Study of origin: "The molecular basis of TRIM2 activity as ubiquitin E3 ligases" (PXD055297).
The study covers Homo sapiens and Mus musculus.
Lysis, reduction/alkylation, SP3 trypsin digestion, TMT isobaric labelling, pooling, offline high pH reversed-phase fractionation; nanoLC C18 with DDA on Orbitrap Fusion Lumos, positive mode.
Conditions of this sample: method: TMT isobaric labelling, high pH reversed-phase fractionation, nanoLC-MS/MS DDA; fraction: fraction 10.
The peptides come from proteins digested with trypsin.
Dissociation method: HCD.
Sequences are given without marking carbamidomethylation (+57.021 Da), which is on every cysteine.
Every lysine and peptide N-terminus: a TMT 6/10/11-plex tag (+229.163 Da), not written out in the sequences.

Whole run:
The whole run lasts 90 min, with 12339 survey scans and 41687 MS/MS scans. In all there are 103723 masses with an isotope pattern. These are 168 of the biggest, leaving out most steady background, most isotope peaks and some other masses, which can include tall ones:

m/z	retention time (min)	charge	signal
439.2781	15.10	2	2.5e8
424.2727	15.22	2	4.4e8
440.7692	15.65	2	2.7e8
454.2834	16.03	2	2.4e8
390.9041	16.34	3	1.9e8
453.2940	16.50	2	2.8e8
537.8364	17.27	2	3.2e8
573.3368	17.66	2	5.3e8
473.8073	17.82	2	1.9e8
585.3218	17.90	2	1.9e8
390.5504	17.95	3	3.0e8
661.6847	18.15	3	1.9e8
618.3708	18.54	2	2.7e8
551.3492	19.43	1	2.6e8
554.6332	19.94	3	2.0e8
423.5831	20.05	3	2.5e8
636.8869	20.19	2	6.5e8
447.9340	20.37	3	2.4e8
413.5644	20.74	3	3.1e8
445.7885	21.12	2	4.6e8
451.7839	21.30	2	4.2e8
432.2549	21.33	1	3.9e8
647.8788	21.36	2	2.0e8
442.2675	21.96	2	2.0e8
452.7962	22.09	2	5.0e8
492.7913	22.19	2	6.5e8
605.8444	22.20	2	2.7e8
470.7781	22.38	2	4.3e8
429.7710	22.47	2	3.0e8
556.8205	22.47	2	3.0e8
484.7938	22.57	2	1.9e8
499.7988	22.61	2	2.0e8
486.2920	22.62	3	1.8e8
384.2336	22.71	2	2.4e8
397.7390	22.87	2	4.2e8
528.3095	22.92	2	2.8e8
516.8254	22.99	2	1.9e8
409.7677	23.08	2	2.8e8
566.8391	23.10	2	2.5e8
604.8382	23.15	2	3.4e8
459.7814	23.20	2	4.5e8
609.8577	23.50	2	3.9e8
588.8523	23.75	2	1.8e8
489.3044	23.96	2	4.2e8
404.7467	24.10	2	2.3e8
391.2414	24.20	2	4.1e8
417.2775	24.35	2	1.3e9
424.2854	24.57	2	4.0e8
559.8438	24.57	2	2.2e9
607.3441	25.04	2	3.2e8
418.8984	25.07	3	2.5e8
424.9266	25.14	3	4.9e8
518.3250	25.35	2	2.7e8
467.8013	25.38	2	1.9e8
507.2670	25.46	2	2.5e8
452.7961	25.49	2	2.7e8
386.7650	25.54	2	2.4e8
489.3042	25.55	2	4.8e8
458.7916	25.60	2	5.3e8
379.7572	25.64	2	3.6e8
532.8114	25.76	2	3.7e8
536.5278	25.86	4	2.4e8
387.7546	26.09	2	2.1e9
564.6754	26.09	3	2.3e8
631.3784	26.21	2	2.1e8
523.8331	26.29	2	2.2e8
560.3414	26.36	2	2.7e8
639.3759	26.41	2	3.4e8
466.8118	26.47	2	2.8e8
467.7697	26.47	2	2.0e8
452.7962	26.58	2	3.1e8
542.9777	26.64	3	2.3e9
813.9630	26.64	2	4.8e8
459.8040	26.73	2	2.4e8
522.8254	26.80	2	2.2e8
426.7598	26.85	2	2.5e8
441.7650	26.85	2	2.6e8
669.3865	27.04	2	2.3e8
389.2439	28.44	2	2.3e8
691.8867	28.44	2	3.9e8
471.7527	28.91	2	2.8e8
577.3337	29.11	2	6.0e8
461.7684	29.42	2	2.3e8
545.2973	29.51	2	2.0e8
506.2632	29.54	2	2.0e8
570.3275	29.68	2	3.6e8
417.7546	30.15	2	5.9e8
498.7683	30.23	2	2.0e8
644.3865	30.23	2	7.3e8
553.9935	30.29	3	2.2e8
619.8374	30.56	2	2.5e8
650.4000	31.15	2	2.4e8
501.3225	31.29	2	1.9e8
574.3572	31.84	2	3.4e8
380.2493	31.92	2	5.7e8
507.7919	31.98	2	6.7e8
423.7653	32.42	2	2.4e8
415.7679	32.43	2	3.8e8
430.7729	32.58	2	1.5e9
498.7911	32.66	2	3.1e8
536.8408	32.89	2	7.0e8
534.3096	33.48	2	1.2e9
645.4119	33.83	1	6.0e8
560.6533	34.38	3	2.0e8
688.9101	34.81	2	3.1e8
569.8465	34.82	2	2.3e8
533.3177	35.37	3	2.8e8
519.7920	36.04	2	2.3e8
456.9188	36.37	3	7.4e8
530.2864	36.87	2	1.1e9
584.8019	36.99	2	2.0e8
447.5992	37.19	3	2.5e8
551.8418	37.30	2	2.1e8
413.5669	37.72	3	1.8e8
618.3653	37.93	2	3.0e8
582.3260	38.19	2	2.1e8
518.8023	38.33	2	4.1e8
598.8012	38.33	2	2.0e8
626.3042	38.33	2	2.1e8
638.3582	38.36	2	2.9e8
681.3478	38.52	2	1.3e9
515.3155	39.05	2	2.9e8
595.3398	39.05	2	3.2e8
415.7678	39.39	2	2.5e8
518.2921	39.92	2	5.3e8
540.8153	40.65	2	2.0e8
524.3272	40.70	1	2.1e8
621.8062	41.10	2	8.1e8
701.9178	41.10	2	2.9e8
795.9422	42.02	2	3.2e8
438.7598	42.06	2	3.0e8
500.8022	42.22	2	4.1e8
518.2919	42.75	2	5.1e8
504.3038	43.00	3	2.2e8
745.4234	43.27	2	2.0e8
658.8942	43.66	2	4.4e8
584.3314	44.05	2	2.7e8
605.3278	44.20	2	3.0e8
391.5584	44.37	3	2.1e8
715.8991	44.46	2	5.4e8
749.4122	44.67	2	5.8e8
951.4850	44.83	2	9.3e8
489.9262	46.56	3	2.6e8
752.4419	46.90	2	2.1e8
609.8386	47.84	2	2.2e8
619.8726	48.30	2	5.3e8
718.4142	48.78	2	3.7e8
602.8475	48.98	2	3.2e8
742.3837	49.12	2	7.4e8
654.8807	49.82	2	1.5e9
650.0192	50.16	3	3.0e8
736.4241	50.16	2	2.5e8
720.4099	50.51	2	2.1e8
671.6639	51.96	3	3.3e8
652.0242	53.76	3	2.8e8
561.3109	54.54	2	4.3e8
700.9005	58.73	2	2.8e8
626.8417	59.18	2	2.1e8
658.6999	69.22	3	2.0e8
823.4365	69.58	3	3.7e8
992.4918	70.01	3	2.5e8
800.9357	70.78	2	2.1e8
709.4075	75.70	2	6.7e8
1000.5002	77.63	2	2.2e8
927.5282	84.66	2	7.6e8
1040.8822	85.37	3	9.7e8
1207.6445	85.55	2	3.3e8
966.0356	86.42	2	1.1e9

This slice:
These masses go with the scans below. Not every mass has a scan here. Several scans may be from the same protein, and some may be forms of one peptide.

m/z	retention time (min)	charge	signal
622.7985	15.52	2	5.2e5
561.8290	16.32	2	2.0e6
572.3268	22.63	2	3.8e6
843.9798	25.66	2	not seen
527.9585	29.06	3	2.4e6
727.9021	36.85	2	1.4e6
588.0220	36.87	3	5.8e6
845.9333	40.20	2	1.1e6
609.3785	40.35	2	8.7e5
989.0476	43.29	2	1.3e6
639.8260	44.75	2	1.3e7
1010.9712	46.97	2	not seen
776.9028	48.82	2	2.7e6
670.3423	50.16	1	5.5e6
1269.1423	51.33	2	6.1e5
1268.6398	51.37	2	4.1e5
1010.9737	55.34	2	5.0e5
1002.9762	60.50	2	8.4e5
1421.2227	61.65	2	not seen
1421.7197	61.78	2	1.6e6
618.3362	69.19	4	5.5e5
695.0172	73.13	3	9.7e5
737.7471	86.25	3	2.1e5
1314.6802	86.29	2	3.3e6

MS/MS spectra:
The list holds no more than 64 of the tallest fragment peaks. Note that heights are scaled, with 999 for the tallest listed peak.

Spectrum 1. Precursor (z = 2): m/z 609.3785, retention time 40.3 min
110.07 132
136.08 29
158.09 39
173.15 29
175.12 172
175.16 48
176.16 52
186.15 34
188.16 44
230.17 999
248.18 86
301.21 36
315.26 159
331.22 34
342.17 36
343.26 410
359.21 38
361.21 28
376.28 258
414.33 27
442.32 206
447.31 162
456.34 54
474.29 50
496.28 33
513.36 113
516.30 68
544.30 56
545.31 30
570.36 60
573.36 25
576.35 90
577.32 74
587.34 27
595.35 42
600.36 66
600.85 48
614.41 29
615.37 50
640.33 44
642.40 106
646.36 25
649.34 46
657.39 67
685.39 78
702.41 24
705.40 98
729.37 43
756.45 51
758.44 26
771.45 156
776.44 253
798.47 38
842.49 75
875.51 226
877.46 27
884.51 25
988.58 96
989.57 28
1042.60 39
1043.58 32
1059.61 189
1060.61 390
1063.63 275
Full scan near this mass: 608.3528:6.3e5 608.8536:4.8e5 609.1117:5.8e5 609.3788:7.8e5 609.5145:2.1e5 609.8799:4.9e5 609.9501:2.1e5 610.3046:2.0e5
Assigned peaks: 376.28 = y1, 447.31 = y2, 576.35 = y3, 705.40 = y4, 776.44 = y5, 875.51 = y6, 343.26 = b1, 442.32 = b2, 513.36 = b3, 642.40 = b4, 771.45 = b5, 842.49 = b6, 315.26 = a1, 414.33 = a2, 614.41 = a4, 230.17 = intact tag
Interpretation: LVAEEAK [good]

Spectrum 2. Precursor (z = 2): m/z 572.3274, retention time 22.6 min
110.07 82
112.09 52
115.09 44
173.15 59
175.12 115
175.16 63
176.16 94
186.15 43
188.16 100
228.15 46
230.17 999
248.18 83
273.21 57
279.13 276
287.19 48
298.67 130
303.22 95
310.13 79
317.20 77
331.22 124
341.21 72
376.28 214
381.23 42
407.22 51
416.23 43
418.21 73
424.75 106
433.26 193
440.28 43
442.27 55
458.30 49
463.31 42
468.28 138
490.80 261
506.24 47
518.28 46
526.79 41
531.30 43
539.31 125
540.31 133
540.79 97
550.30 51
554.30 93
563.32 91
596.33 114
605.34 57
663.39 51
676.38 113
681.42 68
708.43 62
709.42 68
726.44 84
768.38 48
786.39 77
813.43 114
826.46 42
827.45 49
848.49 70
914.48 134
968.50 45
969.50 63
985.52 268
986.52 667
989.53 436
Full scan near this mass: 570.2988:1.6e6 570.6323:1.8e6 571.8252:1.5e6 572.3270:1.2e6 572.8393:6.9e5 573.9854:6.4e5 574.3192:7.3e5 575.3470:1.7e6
Assigned peaks: 175.12 = y1, 605.34 = y4, 813.43 = y6, 407.22 = y6^2, 331.22 = b1, 468.28 = b2, 539.31 = b3, 676.38 = b4, 303.22 = a1, 440.28 = a2, 563.32 = parent-18^2, 110.07 = immonium H, 112.09 = immonium R-17, 230.17 = intact tag
Interpretation: THAHRHR [tentative]

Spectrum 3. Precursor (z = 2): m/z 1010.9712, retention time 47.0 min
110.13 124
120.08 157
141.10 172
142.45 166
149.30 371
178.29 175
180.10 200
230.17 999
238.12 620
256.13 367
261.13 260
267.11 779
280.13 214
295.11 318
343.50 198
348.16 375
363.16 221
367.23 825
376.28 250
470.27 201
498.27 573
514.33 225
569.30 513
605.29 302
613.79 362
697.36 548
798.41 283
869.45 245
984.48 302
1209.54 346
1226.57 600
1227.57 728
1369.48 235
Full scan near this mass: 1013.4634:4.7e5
Assigned peaks: 280.13 = y2, 367.23 = b1, 498.27 = b2, 569.30 = b3, 697.36 = b4, 798.41 = b5, 869.45 = b6, 1226.57 = b9, 613.79 = b9^2, 363.16 = y3-64, 1209.54 = b9-17, 470.27 = a2, 238.12 = internal PAS-18, 256.13 = internal PAS, 261.13 = internal IM(+15.99), 267.11 = internal M(+15.99)F-28, 295.11 = internal M(+15.99)F, 348.16 = internal SIM(+15.99), 120.08 = immonium F, 230.17 = intact tag, 1227.57 = b9 M+1
Interpretation: HMAQTANQDPASIM(+15.99)FN [firm]

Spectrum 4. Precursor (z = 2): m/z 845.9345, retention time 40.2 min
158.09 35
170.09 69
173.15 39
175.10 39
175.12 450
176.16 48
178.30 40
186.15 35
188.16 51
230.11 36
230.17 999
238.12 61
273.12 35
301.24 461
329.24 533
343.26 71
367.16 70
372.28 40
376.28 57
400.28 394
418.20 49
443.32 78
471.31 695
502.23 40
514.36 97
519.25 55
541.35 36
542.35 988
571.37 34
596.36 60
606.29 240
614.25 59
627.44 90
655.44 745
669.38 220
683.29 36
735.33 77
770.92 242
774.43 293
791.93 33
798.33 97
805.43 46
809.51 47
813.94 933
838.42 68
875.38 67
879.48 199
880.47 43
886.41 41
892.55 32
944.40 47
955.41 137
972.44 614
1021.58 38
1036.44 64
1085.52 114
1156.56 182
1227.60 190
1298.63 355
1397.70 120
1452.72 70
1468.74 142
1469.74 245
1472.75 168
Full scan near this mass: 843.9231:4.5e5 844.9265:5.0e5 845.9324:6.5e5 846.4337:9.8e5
Assigned peaks: 175.12 = y1, 418.20 = y3, 519.25 = y4, 606.29 = y5, 735.33 = y6, 1036.44 = y9, 329.24 = b1, 400.28 = b2, 471.31 = b3, 542.35 = b4, 655.44 = b5, 809.51 = b7, 158.09 = y1-17, 273.12 = y2-17, 502.23 = y4-17, 875.38 = y8-64, 972.44 = y9-64, 1085.52 = y10-64, 1156.56 = y11-64, 1227.60 = y12-64, 1298.63 = y13-64, 892.55 = b8-64, 1021.58 = b9-64, 301.24 = a1, 372.28 = a2, 443.32 = a3, 514.36 = a4, 627.44 = a5, 813.94 = parent-64^2, 230.11 = internal TQ, 230.17 = intact tag
Interpretation: VAAALPGM(+15.99)ESTQDR [firm]

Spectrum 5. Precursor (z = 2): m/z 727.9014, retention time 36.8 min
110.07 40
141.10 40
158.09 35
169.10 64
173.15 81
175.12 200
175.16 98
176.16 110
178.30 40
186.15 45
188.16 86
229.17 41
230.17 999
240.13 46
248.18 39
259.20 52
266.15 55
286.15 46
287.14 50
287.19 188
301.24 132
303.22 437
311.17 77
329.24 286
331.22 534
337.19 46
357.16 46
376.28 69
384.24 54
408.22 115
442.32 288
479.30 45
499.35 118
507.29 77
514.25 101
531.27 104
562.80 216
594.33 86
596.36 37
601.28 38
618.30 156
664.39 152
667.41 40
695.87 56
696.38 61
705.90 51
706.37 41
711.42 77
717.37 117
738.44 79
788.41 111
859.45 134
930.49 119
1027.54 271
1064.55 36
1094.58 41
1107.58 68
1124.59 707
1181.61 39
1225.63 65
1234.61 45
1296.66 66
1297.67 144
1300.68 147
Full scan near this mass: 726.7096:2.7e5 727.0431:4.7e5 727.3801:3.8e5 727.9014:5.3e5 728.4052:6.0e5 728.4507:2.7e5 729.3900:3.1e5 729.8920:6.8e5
Assigned peaks: 175.12 = y1, 531.27 = y4, 618.30 = y5, 717.37 = y6, 788.41 = y7, 859.45 = y8, 930.49 = y9, 1027.54 = y10, 1124.59 = y11, 562.80 = y11^2, 331.22 = b1, 596.36 = b4, 667.41 = b5, 738.44 = b6, 158.09 = y1-17, 286.15 = y2-17, 514.25 = y4-17, 601.28 = y5-17, 1107.58 = y11-17, 303.22 = a1, 141.10 = internal PA-28, 169.10 = internal PA, 240.13 = internal PAA, 266.15 = internal PPA, 311.17 = internal PAAA, 337.19 = internal PPAA, 408.22 = internal PPAAA, 507.29 = internal PPAAAV, 230.17 = intact tag
Interpretation: TPPAAAVSPMQR [firm]

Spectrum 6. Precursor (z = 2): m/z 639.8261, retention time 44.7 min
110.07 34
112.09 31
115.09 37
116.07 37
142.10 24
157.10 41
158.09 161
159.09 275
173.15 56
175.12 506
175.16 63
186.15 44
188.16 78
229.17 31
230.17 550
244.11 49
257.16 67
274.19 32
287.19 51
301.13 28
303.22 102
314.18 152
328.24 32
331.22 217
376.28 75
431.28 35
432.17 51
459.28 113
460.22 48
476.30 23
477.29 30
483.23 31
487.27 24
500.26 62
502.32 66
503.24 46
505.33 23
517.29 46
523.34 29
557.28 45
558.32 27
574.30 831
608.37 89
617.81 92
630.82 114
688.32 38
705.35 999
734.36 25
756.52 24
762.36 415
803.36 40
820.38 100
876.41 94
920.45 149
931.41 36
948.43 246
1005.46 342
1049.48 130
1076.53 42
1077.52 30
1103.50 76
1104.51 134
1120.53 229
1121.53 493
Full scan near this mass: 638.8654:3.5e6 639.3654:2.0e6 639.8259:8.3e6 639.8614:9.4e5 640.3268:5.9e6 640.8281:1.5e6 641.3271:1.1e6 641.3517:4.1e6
Assigned peaks: 175.12 = y1, 274.19 = y2, 517.29 = y4, 820.38 = y7, 331.22 = b1, 459.28 = b2, 574.30 = b3, 705.35 = b4, 762.36 = b5, 948.43 = b6, 1005.46 = b7, 158.09 = y1-17, 257.16 = y2-17, 314.18 = y3-17, 500.26 = y4-17, 557.28 = b3-17, 688.32 = b4-17, 931.41 = b6-17, 303.22 = a1, 431.28 = a2, 734.36 = a5, 920.45 = a6, 630.82 = parent-18^2, 157.10 = internal GV, 244.11 = internal GW, 301.13 = internal GWG, 432.17 = internal MGWG, 112.09 = immonium R-17, 159.09 = immonium W, 230.17 = intact tag
Interpretation: TQDMGWGVR [firm]

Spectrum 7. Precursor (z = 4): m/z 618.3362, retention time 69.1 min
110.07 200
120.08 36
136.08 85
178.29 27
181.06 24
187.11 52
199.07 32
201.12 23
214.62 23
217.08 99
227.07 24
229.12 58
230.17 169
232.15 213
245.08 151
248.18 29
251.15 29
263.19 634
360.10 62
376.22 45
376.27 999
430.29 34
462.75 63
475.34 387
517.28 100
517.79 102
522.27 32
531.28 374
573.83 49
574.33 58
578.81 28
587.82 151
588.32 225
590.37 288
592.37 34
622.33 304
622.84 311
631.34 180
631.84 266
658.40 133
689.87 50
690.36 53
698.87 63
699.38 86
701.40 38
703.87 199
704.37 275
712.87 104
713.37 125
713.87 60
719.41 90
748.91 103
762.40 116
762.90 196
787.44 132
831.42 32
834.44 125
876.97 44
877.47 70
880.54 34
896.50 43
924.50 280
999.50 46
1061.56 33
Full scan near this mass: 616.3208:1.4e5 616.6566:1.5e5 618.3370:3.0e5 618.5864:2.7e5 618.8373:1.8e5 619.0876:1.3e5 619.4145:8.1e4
Assigned peaks: 376.27 = y1, 475.34 = y2, 590.37 = y3, 719.41 = y4, 834.44 = y5, 430.29 = b2, 658.40 = b4, 787.44 = b5, 924.50 = b6, 462.75 = b6^2, 1061.56 = b7, 531.28 = b7^2, 587.82 = b8^2, 631.34 = b9^2, 712.87 = b10^2, 762.40 = b11^2, 701.40 = y4-18, 522.27 = b7-18^2, 578.81 = b8-18^2, 622.33 = b9-18^2, 703.87 = b10-18^2, 896.50 = a6, 201.12 = internal IS, 217.08 = internal DE-28, 227.07 = internal DE-18, 229.12 = internal LD, 245.08 = internal DE, 251.15 = internal HI, 360.10 = internal DED, 376.22 = internal YVI, 110.07 = immonium H, 136.08 = immonium Y, 230.17 = intact tag, 622.84 = b9-18^2 M+1, 631.84 = b9^2 M+1, 704.37 = b10-18^2 M+1, 713.37 = b10^2 M+1, 762.90 = b11^2 M+1
Interpretation: SLLDEHHISYVIDEDVK [firm]

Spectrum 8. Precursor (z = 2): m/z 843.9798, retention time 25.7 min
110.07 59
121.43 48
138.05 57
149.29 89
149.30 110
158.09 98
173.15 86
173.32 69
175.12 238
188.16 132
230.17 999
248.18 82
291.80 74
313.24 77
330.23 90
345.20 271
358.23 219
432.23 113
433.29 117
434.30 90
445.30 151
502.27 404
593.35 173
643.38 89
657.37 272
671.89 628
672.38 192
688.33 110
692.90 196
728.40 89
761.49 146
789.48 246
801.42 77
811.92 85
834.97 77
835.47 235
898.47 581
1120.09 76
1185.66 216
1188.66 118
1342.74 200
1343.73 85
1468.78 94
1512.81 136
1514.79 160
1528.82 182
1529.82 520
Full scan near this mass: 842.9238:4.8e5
Assigned peaks: 175.12 = y1, 502.27 = y6, 688.33 = y8, 801.42 = y9, 898.47 = y10, 1342.74 = y12, 671.89 = y12^2, 345.20 = b1, 432.23 = b2, 789.48 = b3, 593.35 = b7^2, 657.37 = b9^2, 692.90 = b10^2, 728.40 = b11^2, 158.09 = y1-17, 761.49 = a3, 834.97 = parent-18^2, 835.47 = parent-17^2, 445.30 = internal SK, 230.17 = intact tag
Interpretation: DSKPLGEAGAAGR [firm]

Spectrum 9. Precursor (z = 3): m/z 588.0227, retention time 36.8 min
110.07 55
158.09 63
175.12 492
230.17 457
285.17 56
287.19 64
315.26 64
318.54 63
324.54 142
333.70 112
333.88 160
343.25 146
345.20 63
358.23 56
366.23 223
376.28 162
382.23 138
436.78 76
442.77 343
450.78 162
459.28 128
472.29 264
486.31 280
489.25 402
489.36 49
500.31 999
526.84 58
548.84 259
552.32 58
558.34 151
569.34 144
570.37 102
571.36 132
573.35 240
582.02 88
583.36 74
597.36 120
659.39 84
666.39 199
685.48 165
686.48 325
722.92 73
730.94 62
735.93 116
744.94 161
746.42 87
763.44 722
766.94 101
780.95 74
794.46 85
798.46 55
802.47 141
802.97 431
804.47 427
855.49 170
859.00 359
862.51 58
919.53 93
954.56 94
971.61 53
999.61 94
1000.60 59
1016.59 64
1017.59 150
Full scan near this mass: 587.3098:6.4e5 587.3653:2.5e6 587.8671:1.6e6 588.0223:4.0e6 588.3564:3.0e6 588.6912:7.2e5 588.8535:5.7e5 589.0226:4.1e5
Assigned peaks: 175.12 = y1, 569.34 = y5, 285.17 = y5^2, 666.39 = y6, 333.70 = y6^2, 763.44 = y7, 382.23 = y7^2, 862.51 = y8, 919.53 = y9, 287.19 = b1, 358.23 = b2, 459.28 = b3, 558.34 = b4, 659.39 = b5, 450.78 = b7^2, 999.61 = b8, 500.31 = b8^2, 548.84 = b9^2, 597.36 = b10^2, 744.94 = b13^2, 158.09 = y1-17, 552.32 = y5-17, 746.42 = y7-17, 735.93 = b13-18^2, 582.02 = parent-18^3, 230.17 = intact tag
Interpretation: GATVTR(+28.03)GVPPPPTVR [good]

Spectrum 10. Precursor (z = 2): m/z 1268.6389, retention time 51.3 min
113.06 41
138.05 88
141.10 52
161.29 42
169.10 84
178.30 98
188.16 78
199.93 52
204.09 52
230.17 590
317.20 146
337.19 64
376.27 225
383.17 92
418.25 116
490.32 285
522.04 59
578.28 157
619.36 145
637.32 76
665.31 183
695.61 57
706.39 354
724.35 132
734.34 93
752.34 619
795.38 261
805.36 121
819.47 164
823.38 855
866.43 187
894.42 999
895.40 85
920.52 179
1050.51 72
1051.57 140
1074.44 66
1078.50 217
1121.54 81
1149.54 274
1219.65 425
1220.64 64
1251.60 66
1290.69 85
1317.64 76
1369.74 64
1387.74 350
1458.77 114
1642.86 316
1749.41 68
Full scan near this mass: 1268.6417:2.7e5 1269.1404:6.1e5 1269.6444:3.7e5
Assigned peaks: 376.27 = y1, 490.32 = y2, 619.36 = y3, 706.39 = y4, 819.47 = y5, 920.52 = y6, 1051.57 = y7, 1219.65 = y9, 1290.69 = y10, 1387.74 = y11, 1458.77 = y12, 1642.86 = y14, 317.20 = b1, 418.25 = b2, 578.28 = b3, 665.31 = b4, 752.34 = b5, 823.38 = b6, 894.42 = b7, 1078.50 = b9, 1149.54 = b10, 1317.64 = b12, 1369.74 = y11-18, 734.34 = b5-18, 805.36 = b6-18, 724.35 = a5, 795.38 = a6, 866.43 = a7, 1050.51 = a9, 1121.54 = a10, 141.10 = internal AP-28, 169.10 = internal AP, 337.19 = internal APAP, 230.17 = intact tag
Interpretation: STCSSAAPSAPAPAMTISENK [firm]

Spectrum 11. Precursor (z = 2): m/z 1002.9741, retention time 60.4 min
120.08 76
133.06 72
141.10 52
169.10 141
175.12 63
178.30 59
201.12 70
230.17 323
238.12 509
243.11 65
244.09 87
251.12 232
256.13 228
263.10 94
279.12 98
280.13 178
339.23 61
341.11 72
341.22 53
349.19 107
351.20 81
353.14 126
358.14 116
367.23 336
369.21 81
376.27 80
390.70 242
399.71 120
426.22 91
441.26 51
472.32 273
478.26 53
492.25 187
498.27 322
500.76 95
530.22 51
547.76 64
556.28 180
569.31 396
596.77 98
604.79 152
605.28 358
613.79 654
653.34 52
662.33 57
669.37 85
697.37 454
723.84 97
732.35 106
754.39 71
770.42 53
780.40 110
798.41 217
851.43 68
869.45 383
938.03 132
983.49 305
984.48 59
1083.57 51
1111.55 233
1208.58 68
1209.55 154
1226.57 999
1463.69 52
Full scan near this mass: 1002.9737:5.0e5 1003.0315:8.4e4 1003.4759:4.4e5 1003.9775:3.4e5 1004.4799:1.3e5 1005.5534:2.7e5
Against scan 3, the neutral mass is about 15.99 Da lighter. Shared peaks include that scan's b2, b3, b4, b5, b6, b9, b9^2 and y2.
Assigned peaks: 133.06 = y1, 280.13 = y2, 367.23 = b1, 498.27 = b2, 569.31 = b3, 697.37 = b4, 798.41 = b5, 869.45 = b6, 983.49 = b7, 1111.55 = b8, 556.28 = b8^2, 1226.57 = b9, 613.79 = b9^2, 263.10 = y2-17, 780.40 = b5-18, 851.43 = b6-18, 547.76 = b8-17^2, 1209.55 = b9-17, 604.79 = b9-18^2, 605.28 = b9-17^2, 1463.69 = b12-18, 732.35 = b12-18^2, 339.23 = a1, 669.37 = a4, 770.42 = a5, 141.10 = internal PA-28, 169.10 = internal PA, 201.12 = internal SI, 238.12 = internal PAS-18, 243.11 = internal NQ, 244.09 = internal QD, 251.12 = internal MF-28, 256.13 = internal PAS, 279.12 = internal MF, 358.14 = internal NQD, 369.21 = internal PASI, 120.08 = immonium F, 230.17 = intact tag
Interpretation: HMAQTANQDPASIMFN [firm]

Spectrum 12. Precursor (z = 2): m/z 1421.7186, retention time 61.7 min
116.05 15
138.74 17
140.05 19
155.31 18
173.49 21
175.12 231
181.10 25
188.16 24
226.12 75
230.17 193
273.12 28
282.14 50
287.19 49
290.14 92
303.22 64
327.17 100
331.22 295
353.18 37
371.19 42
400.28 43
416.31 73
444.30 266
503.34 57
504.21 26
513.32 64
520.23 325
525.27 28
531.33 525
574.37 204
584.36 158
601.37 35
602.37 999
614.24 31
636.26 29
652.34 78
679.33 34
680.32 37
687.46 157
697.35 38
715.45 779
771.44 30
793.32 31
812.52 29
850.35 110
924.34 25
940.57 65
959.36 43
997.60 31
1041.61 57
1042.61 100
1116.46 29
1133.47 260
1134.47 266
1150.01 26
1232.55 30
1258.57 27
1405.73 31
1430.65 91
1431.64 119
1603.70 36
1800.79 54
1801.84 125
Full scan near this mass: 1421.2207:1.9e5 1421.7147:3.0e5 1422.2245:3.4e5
Assigned peaks: 175.12 = y1, 290.14 = y2, 520.23 = y4, 793.32 = y7, 850.35 = y8, 1133.47 = y11, 1232.55 = y12, 1430.65 = y14, 1800.79 = y18, 331.22 = b1, 444.30 = b2, 531.33 = b3, 602.37 = b4, 715.45 = b5, 812.52 = b6, 940.57 = b7, 1041.61 = b8, 273.12 = y2-17, 1116.46 = y11-17, 513.32 = b3-18, 584.36 = b4-18, 303.22 = a1, 416.31 = a2, 503.34 = a3, 574.37 = a4, 687.46 = a5, 226.12 = internal PQ, 327.17 = internal PQT, 371.19 = internal PTTA, 525.27 = internal PQTPT, 230.17 = intact tag, 1042.61 = b8 M+1, 1134.47 = y11 M+1, 1431.64 = y14 M+1
Interpretation: TLSALPQTPTTAPTVPGEGSADTEDR selected as M+1 [firm]

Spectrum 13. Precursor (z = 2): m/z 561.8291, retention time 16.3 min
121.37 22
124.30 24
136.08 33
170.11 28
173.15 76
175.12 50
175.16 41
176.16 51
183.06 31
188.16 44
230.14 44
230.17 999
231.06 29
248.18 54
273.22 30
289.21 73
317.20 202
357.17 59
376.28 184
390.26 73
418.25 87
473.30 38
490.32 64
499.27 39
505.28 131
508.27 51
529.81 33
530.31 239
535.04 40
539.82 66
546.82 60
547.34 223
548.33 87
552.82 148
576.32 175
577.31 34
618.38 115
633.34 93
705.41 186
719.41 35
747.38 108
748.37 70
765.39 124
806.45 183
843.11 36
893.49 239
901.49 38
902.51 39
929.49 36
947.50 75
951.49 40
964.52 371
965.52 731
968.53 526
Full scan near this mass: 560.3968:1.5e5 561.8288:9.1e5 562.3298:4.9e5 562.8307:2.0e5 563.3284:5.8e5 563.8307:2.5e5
Assigned peaks: 376.28 = y1, 490.32 = y2, 547.34 = y3, 618.38 = y4, 705.41 = y5, 806.45 = y6, 317.20 = b1, 418.25 = b2, 505.28 = b3, 576.32 = b4, 633.34 = b5, 747.38 = b6, 530.31 = y3-17, 289.21 = a1, 390.26 = a2, 552.82 = parent-18^2, 230.17 = intact tag
Interpretation: STSAGNK [firm]

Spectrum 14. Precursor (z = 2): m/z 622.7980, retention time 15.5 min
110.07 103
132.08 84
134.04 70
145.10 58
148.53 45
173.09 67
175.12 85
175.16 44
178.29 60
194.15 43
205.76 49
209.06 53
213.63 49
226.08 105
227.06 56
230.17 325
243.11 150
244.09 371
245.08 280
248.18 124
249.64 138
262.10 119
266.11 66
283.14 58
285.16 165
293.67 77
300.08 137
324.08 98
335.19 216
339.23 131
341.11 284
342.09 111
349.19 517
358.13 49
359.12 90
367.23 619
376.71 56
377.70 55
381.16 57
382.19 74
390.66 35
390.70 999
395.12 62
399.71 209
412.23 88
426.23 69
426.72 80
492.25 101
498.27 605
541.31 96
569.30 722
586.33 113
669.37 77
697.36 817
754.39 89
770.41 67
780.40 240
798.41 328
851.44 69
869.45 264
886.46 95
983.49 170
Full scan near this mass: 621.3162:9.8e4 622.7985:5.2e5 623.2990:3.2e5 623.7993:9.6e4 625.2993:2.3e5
Compared with scan 11, the neutral mass is about 760.35 Da lighter. The peaks in common include that scan's b1, b2, b3, b4, b5, b6 and b7.
Assigned peaks: 134.04 = y1, 262.10 = y2, 367.23 = b1, 498.27 = b2, 569.30 = b3, 697.36 = b4, 349.19 = b4^2, 798.41 = b5, 399.71 = b5^2, 869.45 = b6, 983.49 = b7, 492.25 = b7^2, 244.09 = y2-18, 245.08 = y2-17, 358.13 = y3-18, 359.12 = y3-17, 780.40 = b5-18, 390.70 = b5-18^2, 851.44 = b6-18, 426.23 = b6-18^2, 339.23 = a1, 541.31 = a3, 669.37 = a4, 770.41 = a5, 145.10 = internal TA-28, 173.09 = internal TA, 243.11 = internal NQ, 110.07 = immonium H, 230.17 = intact tag
Interpretation: HMAQTANQD [firm]

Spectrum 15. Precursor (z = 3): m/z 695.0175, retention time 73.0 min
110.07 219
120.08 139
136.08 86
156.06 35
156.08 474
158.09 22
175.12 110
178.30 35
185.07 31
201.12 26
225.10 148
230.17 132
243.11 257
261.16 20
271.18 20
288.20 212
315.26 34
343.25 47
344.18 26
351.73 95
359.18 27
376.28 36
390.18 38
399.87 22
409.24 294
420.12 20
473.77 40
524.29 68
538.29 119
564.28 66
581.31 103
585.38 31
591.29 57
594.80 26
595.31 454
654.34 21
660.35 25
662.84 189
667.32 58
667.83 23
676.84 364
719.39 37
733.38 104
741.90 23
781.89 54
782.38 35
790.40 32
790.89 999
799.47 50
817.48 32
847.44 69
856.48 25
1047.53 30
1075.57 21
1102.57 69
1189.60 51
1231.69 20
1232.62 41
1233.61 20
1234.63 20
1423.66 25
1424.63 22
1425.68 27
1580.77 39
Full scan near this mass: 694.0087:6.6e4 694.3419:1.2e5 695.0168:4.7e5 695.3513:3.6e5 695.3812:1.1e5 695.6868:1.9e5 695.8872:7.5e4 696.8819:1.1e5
Assigned peaks: 156.08 = y1, 243.11 = y2, 390.18 = y3, 351.73 = b2^2, 817.48 = b3, 409.24 = b3^2, 473.77 = b4^2, 1075.57 = b5, 538.29 = b5^2, 1189.60 = b6, 595.31 = b6^2, 676.84 = b7^2, 733.38 = b8^2, 1580.77 = b9, 790.89 = b9^2, 847.44 = b10^2, 225.10 = y2-18, 799.47 = b3-18, 667.83 = b7-18^2, 781.89 = b9-18^2, 782.38 = b9-17^2, 110.07 = immonium H, 120.08 = immonium F, 136.08 = immonium Y, 230.17 = intact tag
Interpretation: KDDEENYLDLFSH [firm]

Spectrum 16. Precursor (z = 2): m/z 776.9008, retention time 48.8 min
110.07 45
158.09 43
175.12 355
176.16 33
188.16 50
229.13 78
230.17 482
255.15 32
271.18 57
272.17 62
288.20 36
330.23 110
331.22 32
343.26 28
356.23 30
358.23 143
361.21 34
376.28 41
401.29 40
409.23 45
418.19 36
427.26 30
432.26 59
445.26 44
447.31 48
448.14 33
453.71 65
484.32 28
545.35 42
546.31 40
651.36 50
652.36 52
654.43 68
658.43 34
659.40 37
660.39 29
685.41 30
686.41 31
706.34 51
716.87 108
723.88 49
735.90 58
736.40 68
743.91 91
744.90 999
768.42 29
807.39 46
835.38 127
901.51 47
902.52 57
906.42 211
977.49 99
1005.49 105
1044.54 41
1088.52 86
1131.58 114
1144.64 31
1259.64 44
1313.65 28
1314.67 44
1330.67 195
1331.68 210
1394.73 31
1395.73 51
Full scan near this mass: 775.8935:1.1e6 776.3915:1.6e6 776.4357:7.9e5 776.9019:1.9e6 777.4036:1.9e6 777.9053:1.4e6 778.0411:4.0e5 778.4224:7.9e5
Assigned peaks: 175.12 = y1, 288.20 = y2, 401.29 = y3, 358.23 = b1, 445.26 = b2, 706.34 = b4, 835.38 = b5, 906.42 = b6, 1005.49 = b7, 158.09 = y1-17, 271.18 = y2-17, 484.32 = y4-64, 654.43 = y6-64, 1131.58 = y10-64, 1088.52 = b8-64, 330.23 = a1, 807.39 = a5, 977.49 = a7, 744.90 = parent-64^2, 230.17 = intact tag
Interpretation: QSTCEAVM(+15.99)ILR [firm]

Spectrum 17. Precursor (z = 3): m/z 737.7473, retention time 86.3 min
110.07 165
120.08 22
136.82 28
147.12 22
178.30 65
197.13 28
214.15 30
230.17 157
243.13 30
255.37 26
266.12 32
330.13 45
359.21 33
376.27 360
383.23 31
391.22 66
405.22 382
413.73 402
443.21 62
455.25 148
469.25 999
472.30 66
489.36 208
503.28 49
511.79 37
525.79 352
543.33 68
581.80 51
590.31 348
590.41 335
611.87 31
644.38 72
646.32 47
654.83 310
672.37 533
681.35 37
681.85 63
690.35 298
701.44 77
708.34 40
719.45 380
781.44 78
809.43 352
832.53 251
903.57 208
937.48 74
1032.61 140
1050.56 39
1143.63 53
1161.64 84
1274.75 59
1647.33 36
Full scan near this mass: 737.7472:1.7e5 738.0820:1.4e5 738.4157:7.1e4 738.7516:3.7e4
Assigned peaks: 376.27 = y1, 489.36 = y2, 590.41 = y3, 719.45 = y4, 832.53 = y5, 903.57 = y6, 1032.61 = y7, 1161.64 = y8, 1274.75 = y9, 359.21 = b1, 472.30 = b2, 543.33 = b3, 672.37 = b4, 809.43 = b5, 405.22 = b5^2, 469.25 = b6^2, 525.79 = b7^2, 590.31 = b8^2, 654.83 = b9^2, 690.35 = b10^2, 701.44 = y4-18, 581.80 = b8-17^2, 646.32 = b9-17^2, 681.35 = b10-18^2, 644.38 = a4, 781.44 = a5, 243.13 = internal LE, 266.12 = internal HQ, 330.13 = internal EEA, 443.21 = internal LEEA, 110.07 = immonium H, 230.17 = intact tag
Interpretation: EIAEHQLEEALETLK [firm]

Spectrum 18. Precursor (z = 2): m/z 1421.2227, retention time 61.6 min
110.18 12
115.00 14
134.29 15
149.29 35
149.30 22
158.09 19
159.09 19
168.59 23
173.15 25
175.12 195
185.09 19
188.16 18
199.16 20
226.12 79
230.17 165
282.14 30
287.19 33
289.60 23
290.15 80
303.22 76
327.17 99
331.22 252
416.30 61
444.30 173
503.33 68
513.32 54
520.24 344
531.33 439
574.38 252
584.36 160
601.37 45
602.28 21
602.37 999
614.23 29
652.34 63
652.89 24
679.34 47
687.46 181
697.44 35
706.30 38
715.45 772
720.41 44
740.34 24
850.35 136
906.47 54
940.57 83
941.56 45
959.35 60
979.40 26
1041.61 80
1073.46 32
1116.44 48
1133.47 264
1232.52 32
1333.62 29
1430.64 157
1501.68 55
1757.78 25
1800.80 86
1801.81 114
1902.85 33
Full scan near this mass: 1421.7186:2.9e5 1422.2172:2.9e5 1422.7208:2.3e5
Assigned peaks: 175.12 = y1, 290.15 = y2, 520.24 = y4, 706.30 = y6, 850.35 = y8, 979.40 = y9, 1133.47 = y11, 1430.64 = y14, 1501.68 = y15, 331.22 = b1, 444.30 = b2, 531.33 = b3, 602.37 = b4, 715.45 = b5, 940.57 = b7, 1041.61 = b8, 158.09 = y1-17, 1116.44 = y11-17, 513.32 = b3-18, 584.36 = b4-18, 697.44 = b5-18, 303.22 = a1, 416.30 = a2, 503.33 = a3, 574.38 = a4, 687.46 = a5, 226.12 = internal PQ, 327.17 = internal PQT, 230.17 = intact tag
Interpretation: TLSALPQTPTTAPTVPGEGSADTEDR [firm]

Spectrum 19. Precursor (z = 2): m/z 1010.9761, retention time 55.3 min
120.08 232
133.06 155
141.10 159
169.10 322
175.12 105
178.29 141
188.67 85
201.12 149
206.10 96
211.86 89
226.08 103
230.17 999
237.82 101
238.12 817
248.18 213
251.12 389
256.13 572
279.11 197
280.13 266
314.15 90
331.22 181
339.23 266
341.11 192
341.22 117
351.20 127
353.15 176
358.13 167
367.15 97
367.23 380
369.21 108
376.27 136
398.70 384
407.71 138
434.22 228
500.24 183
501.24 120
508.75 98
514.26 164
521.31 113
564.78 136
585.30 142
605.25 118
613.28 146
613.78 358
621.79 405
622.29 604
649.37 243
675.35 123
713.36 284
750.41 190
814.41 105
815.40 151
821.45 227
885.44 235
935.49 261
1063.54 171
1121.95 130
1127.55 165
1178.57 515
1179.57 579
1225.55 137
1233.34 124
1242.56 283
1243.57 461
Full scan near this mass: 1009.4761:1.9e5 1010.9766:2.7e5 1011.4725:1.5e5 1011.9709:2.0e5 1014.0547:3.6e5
Against scan 11, the neutral mass is about 16.00 Da heavier. Recurring here: scan 11's b1, y1 and y2. Shifted by that mass: that scan's b2 to 514.26, b3 to 585.30, b4 to 713.36, b5 to 814.41, b6 to 885.44.
Assigned peaks: 133.06 = y1, 280.13 = y2, 367.23 = b1, 514.26 = b2, 585.30 = b3, 713.36 = b4, 814.41 = b5, 885.44 = b6, 1127.55 = b8, 1242.56 = b9, 621.79 = b9^2, 521.31 = b3-64, 750.41 = b5-64, 821.45 = b6-64, 935.49 = b7-64, 1063.54 = b8-64, 1178.57 = b9-64, 1225.55 = b9-17, 613.28 = b9-17^2, 339.23 = a1, 238.12 = internal PAS-18, 256.13 = internal PAS, 358.13 = internal NQD, 369.21 = internal PASI, 120.08 = immonium F, 230.17 = intact tag, 622.29 = b9^2 M+1, 1179.57 = b9-64 M+1
Interpretation: HM(+15.99)AQTANQDPASIMFN [firm]

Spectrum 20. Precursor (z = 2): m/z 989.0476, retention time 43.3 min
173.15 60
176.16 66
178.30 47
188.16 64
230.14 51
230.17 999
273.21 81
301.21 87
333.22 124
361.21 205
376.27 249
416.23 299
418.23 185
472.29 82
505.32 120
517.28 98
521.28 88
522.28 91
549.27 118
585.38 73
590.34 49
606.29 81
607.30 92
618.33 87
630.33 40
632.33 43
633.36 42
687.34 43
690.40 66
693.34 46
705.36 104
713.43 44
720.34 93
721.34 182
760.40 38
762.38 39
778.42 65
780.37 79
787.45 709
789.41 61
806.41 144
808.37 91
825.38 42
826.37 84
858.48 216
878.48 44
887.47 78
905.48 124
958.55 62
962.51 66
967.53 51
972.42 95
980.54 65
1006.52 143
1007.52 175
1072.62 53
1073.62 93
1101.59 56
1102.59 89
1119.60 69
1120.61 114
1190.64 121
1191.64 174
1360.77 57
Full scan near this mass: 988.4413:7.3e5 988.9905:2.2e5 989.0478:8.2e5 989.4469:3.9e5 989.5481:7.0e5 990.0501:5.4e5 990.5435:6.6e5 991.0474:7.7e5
Assigned peaks: 376.27 = y1, 505.32 = y2, 690.40 = y4, 787.45 = y5, 858.48 = y6, 1072.62 = y8, 301.21 = b1, 416.23 = b2, 517.28 = b3, 618.33 = b4, 705.36 = b5, 806.41 = b6, 905.48 = b7, 1006.52 = b8, 1119.60 = b9, 1190.64 = b10, 887.47 = b7-18, 1101.59 = b9-18, 273.21 = a1, 590.34 = a4, 778.42 = a6, 980.54 = parent-17^2, 230.17 = intact tag, 1007.52 = b8 M+1, 1191.64 = b10 M+1
Interpretation: ADTTSTVTLAPGQEK [firm]

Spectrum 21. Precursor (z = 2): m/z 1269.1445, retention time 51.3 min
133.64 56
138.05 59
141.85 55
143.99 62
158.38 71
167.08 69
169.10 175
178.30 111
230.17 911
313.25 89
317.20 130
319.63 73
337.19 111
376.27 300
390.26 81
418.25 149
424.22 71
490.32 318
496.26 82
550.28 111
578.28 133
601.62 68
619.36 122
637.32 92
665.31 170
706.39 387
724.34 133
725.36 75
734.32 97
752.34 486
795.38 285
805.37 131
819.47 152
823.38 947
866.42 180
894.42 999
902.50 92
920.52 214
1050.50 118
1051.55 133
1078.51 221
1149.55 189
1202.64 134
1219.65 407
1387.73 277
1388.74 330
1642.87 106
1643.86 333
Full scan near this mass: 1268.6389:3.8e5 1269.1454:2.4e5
Assigned peaks: 376.27 = y1, 490.32 = y2, 619.36 = y3, 706.39 = y4, 819.47 = y5, 920.52 = y6, 1051.55 = y7, 1219.65 = y9, 1387.73 = y11, 1642.87 = y14, 317.20 = b1, 418.25 = b2, 578.28 = b3, 665.31 = b4, 752.34 = b5, 823.38 = b6, 894.42 = b7, 1078.51 = b9, 1149.55 = b10, 902.50 = y6-18, 1202.64 = y9-17, 734.32 = b5-18, 805.37 = b6-18, 390.26 = a2, 550.28 = a3, 637.32 = a4, 795.38 = a6, 866.42 = a7, 169.10 = internal AP, 337.19 = internal APAP, 424.22 = internal PSAPA, 230.17 = intact tag, 1388.74 = y11 M+1
Interpretation: STCSSAAPSAPAPAMTISENK selected as M+1 [firm]

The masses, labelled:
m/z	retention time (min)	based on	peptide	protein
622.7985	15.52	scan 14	HMAQTANQD	Clcn3
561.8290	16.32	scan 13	STSAGNK	Specc1l
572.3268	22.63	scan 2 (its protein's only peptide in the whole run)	THAHRHR (only a guess)	Irs1, if the peptide is right (rests on one peptide)
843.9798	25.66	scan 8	DSKPLGEAGAAGR	Mcl1
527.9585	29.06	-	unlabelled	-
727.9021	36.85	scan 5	TPPAAAVSPMQR	Specc1l
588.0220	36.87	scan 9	GATVTR(+28.03)GVPPPPTVR	Khdrbs1
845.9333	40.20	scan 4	VAAALPGM(+15.99)ESTQDR	Rab6a
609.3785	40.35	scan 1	LVAEEAK	Mcl1
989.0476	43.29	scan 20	ADTTSTVTLAPGQEK	Ehmt1
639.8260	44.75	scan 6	TQDMGWGVR	Ehmt1
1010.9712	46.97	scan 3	HMAQTANQDPASIM(+15.99)FN	Clcn3
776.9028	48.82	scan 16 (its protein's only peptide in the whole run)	QSTCEAVM(+15.99)ILR	Pbx1 (or a close relative) (rests on one peptide)
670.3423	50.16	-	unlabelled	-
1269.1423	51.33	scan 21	STCSSAAPSAPAPAMTISENK selected as M+1	Specc1l
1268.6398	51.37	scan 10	STCSSAAPSAPAPAMTISENK	Specc1l
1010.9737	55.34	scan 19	HM(+15.99)AQTANQDPASIMFN	Clcn3
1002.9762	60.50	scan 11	HMAQTANQDPASIMFN	Clcn3
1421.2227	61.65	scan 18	TLSALPQTPTTAPTVPGEGSADTEDR	Ehmt1
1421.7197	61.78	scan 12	TLSALPQTPTTAPTVPGEGSADTEDR selected as M+1	Ehmt1
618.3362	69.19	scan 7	SLLDEHHISYVIDEDVK	Specc1l
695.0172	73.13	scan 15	KDDEENYLDLFSH	Khdrbs1
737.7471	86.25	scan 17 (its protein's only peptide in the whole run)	EIAEHQLEEALETLK	Bicd1 (rests on one peptide)
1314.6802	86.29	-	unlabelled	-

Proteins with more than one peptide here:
- Scans 1 and 8: 2 peptides of Induced myeloid leukemia cell differentiation protein Mcl-1 homolog (Mcl1, P97287). These scans cover residues 33-39 and 176-188 of its 331 residues.
- Scans 3, 11, 14 and 19: 2 peptides of H(+)/Cl(-) exchange transporter 3 (Clcn3, P51791). These scans cover residues 803-818 of its 818 residues.
- Scans 5, 7, 10, 13 and 21: 4 peptides of Cytospin-A (Specc1l, Q2KN98). These scans cover residues 77-97, 111-117, 469-485 and 875-886 of its 1118 residues.
- Scans 6, 12, 18 and 20: 3 peptides of Histone-lysine N-methyltransferase EHMT1 (Ehmt1, Q5DW34). These scans cover residues 165-190, 645-659 and 1131-1139 of its 1296 residues.
- Scans 9 and 15: 2 peptides of KH domain-containing, RNA-binding, signal transduction-associated protein 1 (Khdrbs1, Q60749). These scans cover residues 139-151 and 326-340 of its 443 residues.